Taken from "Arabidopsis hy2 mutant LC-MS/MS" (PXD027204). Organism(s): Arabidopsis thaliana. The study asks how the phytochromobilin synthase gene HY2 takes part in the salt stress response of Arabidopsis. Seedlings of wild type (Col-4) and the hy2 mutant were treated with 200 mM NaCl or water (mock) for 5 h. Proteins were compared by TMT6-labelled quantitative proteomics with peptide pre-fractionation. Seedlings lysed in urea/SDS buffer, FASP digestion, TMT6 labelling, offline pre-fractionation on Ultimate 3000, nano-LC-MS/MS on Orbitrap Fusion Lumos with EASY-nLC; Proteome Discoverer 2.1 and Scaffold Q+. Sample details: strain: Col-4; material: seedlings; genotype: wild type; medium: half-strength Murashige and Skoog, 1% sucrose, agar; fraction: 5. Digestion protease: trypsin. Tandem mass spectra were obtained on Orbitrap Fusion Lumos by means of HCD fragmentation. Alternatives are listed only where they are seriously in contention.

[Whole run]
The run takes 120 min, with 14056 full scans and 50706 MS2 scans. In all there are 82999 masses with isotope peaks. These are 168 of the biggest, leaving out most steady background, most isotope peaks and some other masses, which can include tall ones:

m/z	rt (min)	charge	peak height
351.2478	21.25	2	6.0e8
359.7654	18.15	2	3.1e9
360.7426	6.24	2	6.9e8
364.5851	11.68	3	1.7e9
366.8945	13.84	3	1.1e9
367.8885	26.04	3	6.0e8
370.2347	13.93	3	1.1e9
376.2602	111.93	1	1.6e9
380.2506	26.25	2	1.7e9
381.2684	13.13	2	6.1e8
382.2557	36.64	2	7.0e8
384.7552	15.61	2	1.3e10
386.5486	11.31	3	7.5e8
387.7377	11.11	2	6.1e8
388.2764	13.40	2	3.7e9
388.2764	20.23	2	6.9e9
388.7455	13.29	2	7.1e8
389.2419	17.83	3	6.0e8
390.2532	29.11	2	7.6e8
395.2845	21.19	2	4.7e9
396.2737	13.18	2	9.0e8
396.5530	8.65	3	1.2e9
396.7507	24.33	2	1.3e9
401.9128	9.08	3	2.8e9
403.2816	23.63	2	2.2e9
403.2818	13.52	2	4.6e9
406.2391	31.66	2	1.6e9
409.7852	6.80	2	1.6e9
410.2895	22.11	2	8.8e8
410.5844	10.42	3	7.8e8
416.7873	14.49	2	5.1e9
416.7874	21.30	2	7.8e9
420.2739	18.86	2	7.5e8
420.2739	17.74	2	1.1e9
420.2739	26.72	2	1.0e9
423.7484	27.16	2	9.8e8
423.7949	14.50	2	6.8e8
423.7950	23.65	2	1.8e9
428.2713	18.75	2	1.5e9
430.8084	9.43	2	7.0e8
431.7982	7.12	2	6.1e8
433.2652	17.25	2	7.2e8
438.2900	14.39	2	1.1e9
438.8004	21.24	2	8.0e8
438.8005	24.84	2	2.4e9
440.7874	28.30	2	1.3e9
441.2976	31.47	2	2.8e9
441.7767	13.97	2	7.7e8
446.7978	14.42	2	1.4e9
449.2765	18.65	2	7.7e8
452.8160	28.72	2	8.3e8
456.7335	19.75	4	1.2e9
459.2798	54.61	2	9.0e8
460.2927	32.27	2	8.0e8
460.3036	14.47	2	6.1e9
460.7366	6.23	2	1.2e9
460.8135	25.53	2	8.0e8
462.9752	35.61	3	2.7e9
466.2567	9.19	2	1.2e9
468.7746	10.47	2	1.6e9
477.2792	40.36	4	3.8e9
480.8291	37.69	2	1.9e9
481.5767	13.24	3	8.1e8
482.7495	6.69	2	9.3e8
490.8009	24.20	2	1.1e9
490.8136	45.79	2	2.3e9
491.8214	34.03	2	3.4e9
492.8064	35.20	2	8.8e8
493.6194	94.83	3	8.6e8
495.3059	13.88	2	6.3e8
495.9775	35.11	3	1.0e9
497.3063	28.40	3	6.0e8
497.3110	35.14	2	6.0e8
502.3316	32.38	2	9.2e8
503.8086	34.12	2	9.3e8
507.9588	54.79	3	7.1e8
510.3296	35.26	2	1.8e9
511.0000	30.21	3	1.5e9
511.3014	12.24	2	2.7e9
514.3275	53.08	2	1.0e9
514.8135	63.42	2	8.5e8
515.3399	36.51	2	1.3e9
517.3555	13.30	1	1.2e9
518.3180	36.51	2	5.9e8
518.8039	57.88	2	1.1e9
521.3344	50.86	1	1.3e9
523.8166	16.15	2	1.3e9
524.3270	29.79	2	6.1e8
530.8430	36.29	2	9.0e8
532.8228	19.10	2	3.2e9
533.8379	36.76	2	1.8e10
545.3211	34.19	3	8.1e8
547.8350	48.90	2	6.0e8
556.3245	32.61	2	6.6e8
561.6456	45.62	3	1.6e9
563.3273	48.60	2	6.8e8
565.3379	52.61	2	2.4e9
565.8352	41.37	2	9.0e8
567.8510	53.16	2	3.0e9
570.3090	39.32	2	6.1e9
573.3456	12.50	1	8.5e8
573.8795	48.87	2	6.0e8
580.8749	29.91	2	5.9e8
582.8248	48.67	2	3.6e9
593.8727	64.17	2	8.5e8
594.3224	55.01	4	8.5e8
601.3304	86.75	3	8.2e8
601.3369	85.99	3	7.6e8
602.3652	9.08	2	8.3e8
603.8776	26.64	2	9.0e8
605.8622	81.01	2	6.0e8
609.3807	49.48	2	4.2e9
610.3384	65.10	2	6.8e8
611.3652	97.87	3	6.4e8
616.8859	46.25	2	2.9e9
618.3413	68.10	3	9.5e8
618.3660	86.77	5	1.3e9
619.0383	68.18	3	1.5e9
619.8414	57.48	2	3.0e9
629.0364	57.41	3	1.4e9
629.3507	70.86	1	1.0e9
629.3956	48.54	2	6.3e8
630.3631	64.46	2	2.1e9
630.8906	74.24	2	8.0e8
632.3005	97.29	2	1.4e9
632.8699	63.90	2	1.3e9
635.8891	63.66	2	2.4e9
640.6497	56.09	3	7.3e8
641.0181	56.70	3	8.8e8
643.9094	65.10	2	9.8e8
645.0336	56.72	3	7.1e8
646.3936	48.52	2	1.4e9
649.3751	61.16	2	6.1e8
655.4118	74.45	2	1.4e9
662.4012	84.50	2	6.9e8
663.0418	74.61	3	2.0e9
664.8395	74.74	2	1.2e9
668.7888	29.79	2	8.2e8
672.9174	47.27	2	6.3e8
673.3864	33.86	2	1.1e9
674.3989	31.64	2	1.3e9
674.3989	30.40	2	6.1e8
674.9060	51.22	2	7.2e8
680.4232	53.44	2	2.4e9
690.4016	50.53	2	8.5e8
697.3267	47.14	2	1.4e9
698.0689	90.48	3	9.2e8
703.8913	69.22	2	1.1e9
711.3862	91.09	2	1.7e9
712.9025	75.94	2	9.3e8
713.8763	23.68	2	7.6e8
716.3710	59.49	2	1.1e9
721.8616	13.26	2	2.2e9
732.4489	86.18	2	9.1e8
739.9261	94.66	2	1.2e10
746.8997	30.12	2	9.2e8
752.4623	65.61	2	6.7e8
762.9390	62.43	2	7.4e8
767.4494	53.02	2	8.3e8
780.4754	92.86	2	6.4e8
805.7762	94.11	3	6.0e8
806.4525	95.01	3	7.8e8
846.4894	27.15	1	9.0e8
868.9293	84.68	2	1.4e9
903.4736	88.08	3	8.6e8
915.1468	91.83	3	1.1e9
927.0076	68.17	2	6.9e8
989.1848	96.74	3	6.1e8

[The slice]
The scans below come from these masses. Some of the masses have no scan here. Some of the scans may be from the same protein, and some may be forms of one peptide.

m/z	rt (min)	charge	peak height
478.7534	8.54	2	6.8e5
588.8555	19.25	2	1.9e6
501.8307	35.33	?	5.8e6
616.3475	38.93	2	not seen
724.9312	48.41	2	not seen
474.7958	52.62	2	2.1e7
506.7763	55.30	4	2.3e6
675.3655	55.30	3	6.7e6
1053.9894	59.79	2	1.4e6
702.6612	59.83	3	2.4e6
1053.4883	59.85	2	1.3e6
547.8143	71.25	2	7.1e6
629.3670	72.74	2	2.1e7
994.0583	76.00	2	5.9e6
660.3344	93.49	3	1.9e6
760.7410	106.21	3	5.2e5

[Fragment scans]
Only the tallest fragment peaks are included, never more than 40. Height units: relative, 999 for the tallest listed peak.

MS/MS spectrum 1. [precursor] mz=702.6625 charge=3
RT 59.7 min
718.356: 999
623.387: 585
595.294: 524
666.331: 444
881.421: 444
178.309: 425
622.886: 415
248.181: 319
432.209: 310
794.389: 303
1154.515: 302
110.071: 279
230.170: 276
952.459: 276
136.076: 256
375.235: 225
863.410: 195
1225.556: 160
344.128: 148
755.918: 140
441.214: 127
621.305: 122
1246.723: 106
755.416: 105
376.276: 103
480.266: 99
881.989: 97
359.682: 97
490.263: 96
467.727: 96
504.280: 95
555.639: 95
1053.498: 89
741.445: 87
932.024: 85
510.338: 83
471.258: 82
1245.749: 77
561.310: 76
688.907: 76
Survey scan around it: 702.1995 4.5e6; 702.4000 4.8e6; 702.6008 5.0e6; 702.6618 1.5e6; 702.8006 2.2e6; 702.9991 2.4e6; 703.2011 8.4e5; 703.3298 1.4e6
Peptide matches:
- [TMT6plex]-SYN[Deamidated]AQSASDAYPMDISR: confident
Source protein: GDSL esterase/lipase At1g29670 (At1g29670, Q9C7N4)
Ions assigned:
- immonium Y, 136.076
- whole tag, 230.170
- internal PMD, 344.128
- y6++, 359.682
- y3+, 375.235
- y7-H2O++, 432.209
- y7++, 441.214
- y8-H2O++, 467.727
- b2+, 480.266
- y4+, 490.263
- b3+, 595.294
- y5+, 621.305
- b4+, 666.331
- y6+, 718.356
- b5+, 794.389
- b6-H2O+, 863.410
- b6+, 881.421
- b7+, 952.459
- b9+, 1154.515
- b10+, 1225.556

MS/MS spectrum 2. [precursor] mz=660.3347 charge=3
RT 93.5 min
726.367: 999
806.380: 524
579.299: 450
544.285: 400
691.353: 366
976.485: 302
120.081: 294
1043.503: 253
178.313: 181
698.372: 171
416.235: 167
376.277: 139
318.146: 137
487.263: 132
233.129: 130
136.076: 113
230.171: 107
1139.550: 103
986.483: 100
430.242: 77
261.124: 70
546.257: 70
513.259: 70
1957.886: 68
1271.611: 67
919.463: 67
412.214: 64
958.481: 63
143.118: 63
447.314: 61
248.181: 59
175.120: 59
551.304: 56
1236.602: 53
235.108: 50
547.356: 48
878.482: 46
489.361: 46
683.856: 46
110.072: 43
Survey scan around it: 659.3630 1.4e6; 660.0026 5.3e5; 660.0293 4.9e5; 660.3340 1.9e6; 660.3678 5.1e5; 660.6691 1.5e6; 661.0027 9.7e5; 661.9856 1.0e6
Peptide matches:
- [TMT6plex]-SNYFPYGIDFGGPTGR via the M+2 peak: confident
Source protein: GDSL esterase/lipase At1g29670 (At1g29670, Q9C7N4)
Ions assigned:
- immonium F, 120.081
- immonium Y, 136.076
- y1+, 175.120
- whole tag, 230.171
- internal PY-CO, 233.129
- internal PY, 261.124
- internal PYG, 318.146
- y4+, 430.242
- y5+, 487.263
- y6+, 544.285
- internal PYGID, 546.257
- y7+, 691.353
- y8+, 806.380
- y9+, 919.463
- y10-H2O+, 958.481
- y10+, 976.485
- y11+, 1139.550
- y12+, 1236.602

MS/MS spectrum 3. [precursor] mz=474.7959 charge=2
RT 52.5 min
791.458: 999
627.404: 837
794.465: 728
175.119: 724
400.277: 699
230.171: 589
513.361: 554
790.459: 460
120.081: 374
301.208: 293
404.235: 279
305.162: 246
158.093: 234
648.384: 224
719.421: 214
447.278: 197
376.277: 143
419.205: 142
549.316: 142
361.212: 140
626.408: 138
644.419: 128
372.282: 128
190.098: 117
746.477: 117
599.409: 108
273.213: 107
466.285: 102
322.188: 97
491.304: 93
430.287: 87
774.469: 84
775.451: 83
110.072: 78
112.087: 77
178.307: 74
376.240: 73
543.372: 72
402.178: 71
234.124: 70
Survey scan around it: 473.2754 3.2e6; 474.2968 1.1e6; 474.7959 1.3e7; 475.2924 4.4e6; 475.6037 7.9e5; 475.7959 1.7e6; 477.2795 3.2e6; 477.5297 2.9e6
Peptide matches: no peptide assigned

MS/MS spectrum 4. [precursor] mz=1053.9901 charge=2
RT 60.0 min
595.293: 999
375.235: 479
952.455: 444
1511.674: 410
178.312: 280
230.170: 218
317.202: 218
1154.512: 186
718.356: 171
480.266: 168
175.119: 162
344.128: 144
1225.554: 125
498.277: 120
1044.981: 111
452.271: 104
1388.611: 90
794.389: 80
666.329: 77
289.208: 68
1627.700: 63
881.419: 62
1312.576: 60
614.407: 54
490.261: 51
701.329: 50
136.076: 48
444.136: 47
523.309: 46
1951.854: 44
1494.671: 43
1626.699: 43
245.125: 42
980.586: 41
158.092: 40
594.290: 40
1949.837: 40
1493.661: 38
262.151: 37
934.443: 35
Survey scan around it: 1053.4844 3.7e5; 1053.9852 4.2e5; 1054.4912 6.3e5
Peptide matches:
- [TMT6plex]-SYN[Deamidated]AQSASDAYPMDISR via the M+1 peak: probable
Source protein: GDSL esterase/lipase At1g29670 (At1g29670, Q9C7N4)
Ions assigned:
- immonium Y, 136.076
- y1-NH3+, 158.092
- y1+, 175.119
- whole tag, 230.170
- y2-NH3+, 245.125
- y2+, 262.151
- a1+, 289.208
- b1+, 317.202
- internal PMD, 344.128
- y3+, 375.235
- a2+, 452.271
- b2+, 480.266
- y4+, 490.261
- b3+, 595.293
- b4+, 666.329
- y6-NH3+, 701.329
- y6+, 718.356
- b5+, 794.389
- b6+, 881.419
- b7-H2O+, 934.443
- b7+, 952.455
- precursor-NH3++, 1044.981
- b9+, 1154.512
- b10+, 1225.554
- y12+, 1312.576
- b11+, 1388.611
- y14-H2O+, 1493.661
- y14-H2O+ isotope, 1494.671
- y14+, 1511.674
- y15+, 1626.699
- y15+ isotope, 1627.700

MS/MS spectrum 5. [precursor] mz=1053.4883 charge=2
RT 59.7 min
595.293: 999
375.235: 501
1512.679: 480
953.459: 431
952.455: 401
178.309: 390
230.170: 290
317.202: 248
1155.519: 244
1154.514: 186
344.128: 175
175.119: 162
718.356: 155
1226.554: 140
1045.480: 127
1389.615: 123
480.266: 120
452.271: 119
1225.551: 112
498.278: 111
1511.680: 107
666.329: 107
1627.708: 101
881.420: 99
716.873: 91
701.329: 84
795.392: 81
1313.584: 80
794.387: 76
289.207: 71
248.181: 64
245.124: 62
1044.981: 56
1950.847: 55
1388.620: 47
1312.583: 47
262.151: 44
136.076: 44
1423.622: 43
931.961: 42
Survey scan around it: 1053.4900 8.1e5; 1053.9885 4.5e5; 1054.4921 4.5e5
Same neutral mass as scan 1, at another charge and at about the same time. Shared peaks include that scan's b4+, b5+, b6+, b7+, b9+, b10+, y3+ and y6+.
Peptide matches:
- [TMT6plex]-SYN[Deamidated]AQSASDAYPMDISR: confident
Source protein: GDSL esterase/lipase At1g29670 (At1g29670, Q9C7N4)
Ions assigned:
- immonium Y, 136.076
- y1+, 175.119
- whole tag, 230.170
- y2-NH3+, 245.124
- y2+, 262.151
- a1+, 289.207
- b1+, 317.202
- internal PMD, 344.128
- y3+, 375.235
- a2+, 452.271
- b2+, 480.266
- b3+, 595.293
- b4+, 666.329
- y6-NH3+, 701.329
- y6+, 718.356
- b5+, 794.387
- b6+, 881.420
- b7+, 952.455
- b7+ isotope, 953.459
- precursor-NH3++, 1044.981
- precursor-NH3++ isotope, 1045.480
- b9+, 1154.514
- b9+ isotope, 1155.519
- b10+, 1225.551
- b10+ isotope, 1226.554
- y12+, 1312.583
- b11+, 1388.620
- y13-NH3+, 1423.622
- y14+, 1511.680

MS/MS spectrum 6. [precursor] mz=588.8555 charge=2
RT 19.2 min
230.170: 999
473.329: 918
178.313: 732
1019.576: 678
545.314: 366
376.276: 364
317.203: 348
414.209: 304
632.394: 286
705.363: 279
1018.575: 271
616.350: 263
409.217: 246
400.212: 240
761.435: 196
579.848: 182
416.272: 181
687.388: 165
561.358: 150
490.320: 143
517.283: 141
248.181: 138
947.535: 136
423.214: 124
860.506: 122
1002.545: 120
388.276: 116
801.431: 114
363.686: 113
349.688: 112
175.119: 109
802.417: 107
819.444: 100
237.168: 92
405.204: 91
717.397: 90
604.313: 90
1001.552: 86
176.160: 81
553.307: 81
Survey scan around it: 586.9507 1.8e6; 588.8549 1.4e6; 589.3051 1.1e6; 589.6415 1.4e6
Peptide matches:
- [TMT6plex]-SVEAANK[TMT6plex]: confident
Source protein: Transmembrane protein (C24_LOCUS15394, A0A5S9XJV4)
Ions assigned:
- whole tag, 230.170
- b1+, 317.203
- y1+, 376.276
- a2+, 388.276
- b2+, 416.272
- y2+, 490.320
- b3+, 545.314
- y3+, 561.358
- precursor-H2O++, 579.848
- b4+, 616.350
- y4+, 632.394
- b5+, 687.388
- y5+, 761.435
- b6+, 801.431
- y6+, 860.506

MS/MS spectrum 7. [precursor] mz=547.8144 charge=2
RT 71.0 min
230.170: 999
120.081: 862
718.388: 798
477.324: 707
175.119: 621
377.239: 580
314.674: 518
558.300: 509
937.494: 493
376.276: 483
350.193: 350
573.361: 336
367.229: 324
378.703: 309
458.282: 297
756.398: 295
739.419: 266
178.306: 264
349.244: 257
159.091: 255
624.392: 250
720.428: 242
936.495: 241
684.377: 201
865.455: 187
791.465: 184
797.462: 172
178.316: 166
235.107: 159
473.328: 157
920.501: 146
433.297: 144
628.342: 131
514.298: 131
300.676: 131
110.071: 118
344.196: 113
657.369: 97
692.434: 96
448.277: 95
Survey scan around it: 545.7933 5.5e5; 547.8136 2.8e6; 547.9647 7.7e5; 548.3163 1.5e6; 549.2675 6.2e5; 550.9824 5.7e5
Peptide matches:
- [TMT6plex]-FPVFAER: possible
Source protein: Ornithine aminotransferase, mitochondrial (DELTA-OAT, Q9FNK4), if the peptide is right
Ions assigned:
- immonium F, 120.081
- y1+, 175.119
- whole tag, 230.170
- internal PVF, 344.196
- a1+, 349.244
- b1+, 377.239
- b3+, 573.361
- a4+, 692.434
- y6+, 718.388
- b4+, 720.428
- b5+, 791.465
- b6+, 920.501

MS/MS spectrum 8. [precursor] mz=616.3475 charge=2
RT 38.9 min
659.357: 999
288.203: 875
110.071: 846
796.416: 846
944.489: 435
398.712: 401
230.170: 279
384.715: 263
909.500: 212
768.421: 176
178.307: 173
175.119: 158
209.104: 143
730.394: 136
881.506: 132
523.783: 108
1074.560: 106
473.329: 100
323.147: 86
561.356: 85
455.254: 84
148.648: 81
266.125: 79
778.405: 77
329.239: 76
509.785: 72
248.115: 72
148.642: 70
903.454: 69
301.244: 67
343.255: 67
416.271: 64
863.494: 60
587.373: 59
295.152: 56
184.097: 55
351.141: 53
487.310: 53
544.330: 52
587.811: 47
Peptide matches:
- [TMT6plex]-VSANEVDIR: probable
Source protein: Autophagy-related protein 18h (ATG18H, Q8H1Q5)
Ions assigned:
- y1+, 175.119
- whole tag, 230.170
- y2+, 288.203
- a1+, 301.244
- b1+, 329.239
- b2+, 416.271
- b3+, 487.310
- b5+, 730.394
- y8+, 903.454
- b7+, 944.489

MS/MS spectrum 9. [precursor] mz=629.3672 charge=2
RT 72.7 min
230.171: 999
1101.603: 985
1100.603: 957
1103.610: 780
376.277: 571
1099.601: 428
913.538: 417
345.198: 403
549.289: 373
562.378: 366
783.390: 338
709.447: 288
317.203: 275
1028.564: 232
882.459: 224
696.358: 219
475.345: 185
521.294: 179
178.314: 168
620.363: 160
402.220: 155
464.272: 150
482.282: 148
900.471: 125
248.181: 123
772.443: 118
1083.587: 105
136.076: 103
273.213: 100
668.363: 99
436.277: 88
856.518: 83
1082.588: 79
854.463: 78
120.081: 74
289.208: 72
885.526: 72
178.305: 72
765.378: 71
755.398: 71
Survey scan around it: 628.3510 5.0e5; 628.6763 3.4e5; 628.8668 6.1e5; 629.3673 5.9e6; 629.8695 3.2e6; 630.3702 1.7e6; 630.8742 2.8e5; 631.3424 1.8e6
Peptide matches:
- [TMT6plex]-DGFFSVK[TMT6plex]: confident
Source protein: Dihydrolipoyllysine-residue acetyltransferase component 4 of pyruvate dehydrogenase complex, chloroplastic (LTA2, Q9SQI8)
Ions assigned:
- immonium F, 120.081
- whole tag, 230.171
- a1+, 317.203
- b1+, 345.198
- y1+, 376.277
- b2+, 402.220
- y2+, 475.345
- a3+, 521.294
- b3+, 549.289
- y3+, 562.378
- precursor-H2O++, 620.363
- a4+, 668.363
- b4+, 696.358
- y4+, 709.447
- a5+, 755.398
- b5-H2O+, 765.378
- b5+, 783.390
- a6+, 854.463
- y5+, 856.518
- b6+, 882.459
- y6+, 913.538

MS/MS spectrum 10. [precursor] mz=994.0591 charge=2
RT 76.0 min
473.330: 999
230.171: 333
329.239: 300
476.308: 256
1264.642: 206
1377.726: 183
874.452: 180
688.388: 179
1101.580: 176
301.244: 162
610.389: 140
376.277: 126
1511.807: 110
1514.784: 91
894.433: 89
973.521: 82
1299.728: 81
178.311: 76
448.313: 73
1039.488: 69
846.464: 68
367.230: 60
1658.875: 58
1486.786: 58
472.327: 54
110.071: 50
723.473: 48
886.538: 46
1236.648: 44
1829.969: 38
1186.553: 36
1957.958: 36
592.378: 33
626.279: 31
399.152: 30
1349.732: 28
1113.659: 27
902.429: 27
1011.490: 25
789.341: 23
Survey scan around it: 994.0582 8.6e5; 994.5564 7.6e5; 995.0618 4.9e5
Peptide matches: no confident match

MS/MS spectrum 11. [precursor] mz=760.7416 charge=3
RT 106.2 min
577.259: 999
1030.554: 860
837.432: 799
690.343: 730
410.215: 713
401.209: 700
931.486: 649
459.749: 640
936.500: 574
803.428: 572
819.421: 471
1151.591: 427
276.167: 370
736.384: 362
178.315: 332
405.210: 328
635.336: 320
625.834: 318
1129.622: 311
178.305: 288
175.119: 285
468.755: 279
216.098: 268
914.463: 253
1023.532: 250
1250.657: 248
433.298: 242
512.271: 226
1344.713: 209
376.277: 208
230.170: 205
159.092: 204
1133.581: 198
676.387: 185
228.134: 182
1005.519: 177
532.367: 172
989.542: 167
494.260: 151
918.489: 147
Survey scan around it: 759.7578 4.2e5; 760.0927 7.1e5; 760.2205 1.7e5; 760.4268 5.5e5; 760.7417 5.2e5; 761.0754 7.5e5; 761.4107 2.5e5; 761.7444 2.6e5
Peptide matches:
- [TMT6plex]-NYQTTVSQVVQLLGDETR: confident
Source protein: GDSL esterase/lipase At1g29670 (At1g29670, Q9C7N4)
Ions assigned:
- y1+, 175.119
- internal SQ, 216.098
- internal QV, 228.134
- whole tag, 230.170
- y2+, 276.167
- y3+, 405.210
- y5+, 577.259
- b3+, 635.336
- y6+, 690.343
- b4+, 736.384
- y7+, 803.428
- b5-H2O+, 819.421
- b5+, 837.432
- y8-NH3+, 914.463
- b6-H2O+, 918.489
- y8+, 931.486
- b6+, 936.500
- b7-H2O+, 1005.519
- b7+, 1023.532
- y9+, 1030.554
- y10+, 1129.622
- b8-H2O+, 1133.581
- b8+, 1151.591
- b9+, 1250.657
- y12+, 1344.713

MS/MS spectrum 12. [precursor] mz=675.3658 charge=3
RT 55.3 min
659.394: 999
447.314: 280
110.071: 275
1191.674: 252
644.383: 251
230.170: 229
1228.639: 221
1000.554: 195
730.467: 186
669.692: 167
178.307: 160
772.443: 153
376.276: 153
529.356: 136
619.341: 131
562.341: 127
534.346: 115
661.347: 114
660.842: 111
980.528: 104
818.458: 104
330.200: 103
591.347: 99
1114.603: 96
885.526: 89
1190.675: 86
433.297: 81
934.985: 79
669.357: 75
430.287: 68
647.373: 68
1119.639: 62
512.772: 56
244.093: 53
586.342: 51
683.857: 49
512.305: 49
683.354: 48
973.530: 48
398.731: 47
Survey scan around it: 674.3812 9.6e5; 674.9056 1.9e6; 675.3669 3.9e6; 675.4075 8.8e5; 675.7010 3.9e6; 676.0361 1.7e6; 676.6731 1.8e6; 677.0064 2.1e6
Peptide matches:
- [TMT6plex]-SLVDQLN[Deamidated]NNHPDAK[TMT6plex]: confident
Source protein: GDSL esterase/lipase At1g29670 (At1g29670, Q9C7N4)
Ions assigned:
- immonium H, 110.071
- whole tag, 230.170
- internal DQ, 244.093
- y4++, 330.200
- y1+, 376.276
- y5++, 398.731
- b2+, 430.287
- y2+, 447.314
- y7++, 512.772
- b3+, 529.356
- y3+, 562.341
- b4+, 644.383
- y4+, 659.394
- precursor-H2O+++, 669.357
- precursor-NH3+++, 669.692
- b10++, 683.354
- b10++ isotope, 683.857
- b5+, 772.443
- b6+, 885.526
- b7+, 1000.554
- b8+, 1114.603
- b9+, 1228.639

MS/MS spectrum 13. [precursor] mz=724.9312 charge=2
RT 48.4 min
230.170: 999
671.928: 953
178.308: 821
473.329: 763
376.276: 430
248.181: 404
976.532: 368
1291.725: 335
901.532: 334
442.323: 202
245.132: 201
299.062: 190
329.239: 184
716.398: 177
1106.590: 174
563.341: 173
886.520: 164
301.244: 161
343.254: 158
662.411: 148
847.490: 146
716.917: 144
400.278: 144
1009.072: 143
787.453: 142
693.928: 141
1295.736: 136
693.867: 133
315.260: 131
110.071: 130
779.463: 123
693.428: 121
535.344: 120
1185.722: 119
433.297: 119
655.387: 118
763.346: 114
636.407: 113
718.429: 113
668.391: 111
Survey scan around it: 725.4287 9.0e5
Peptide matches:
- [TMT6plex]-IGYVGQEPK[TMT6plex]: confident
Source protein: ABC transporter B family member 26, chloroplastic (ABCB26, Q8RY46)
Ions assigned:
- whole tag, 230.170
- a1+, 315.260
- b1+, 343.254
- y1+, 376.276
- b2+, 400.278
- y2+, 473.329
- a3+, 535.344
- b3+, 563.341
- b4+, 662.411
- y5+, 787.453
- b6+, 847.490
- y6+, 886.520
- b7+, 976.532

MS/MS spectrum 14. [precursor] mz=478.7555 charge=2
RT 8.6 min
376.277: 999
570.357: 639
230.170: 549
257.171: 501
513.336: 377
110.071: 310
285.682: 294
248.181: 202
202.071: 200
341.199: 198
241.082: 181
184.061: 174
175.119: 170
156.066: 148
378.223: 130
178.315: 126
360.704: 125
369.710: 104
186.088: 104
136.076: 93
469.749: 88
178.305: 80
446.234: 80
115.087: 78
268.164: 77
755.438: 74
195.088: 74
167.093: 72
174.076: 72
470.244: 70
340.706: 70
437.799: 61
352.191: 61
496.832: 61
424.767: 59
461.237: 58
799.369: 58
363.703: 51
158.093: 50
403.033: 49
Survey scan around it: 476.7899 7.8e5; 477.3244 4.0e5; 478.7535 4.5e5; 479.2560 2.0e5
Peptide matches: no confident match

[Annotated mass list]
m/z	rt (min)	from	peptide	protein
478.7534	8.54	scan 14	unknown	-
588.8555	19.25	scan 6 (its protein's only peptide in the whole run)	[TMT6plex]-SVEAANK[TMT6plex]	Transmembrane protein (A0A5S9XJV4) (rests on one peptide)
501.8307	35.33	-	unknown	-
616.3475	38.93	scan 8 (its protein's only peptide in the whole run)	[TMT6plex]-VSANEVDIR	ATG18H (rests on one peptide)
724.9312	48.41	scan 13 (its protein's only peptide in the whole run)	[TMT6plex]-IGYVGQEPK[TMT6plex]	ABCB26 (rests on one peptide)
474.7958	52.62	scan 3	unknown	-
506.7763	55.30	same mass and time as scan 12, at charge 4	[TMT6plex]-SLVDQLN[Deamidated]NNHPDAK[TMT6plex]	At1g29670
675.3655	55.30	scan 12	[TMT6plex]-SLVDQLN[Deamidated]NNHPDAK[TMT6plex]	At1g29670
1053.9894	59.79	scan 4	[TMT6plex]-SYN[Deamidated]AQSASDAYPMDISR via the M+1 peak	At1g29670
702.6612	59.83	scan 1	[TMT6plex]-SYN[Deamidated]AQSASDAYPMDISR	At1g29670
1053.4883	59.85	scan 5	[TMT6plex]-SYN[Deamidated]AQSASDAYPMDISR	At1g29670
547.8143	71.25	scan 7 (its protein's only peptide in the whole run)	[TMT6plex]-FPVFAER (uncertain)	DELTA-OAT, if the peptide is right (rests on one peptide)
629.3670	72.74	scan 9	[TMT6plex]-DGFFSVK[TMT6plex]	LTA2
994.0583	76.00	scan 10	unknown	-
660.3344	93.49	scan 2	[TMT6plex]-SNYFPYGIDFGGPTGR via the M+2 peak	At1g29670
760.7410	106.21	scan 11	[TMT6plex]-NYQTTVSQVVQLLGDETR	At1g29670

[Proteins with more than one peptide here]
- Scans 1, 2, 4, 5, 11 and 12: 4 peptides of GDSL esterase/lipase At1g29670 (At1g29670, Q9C7N4). These scans cover residues 55-70, 135-152, 256-269 and 343-359 of its 363 residues.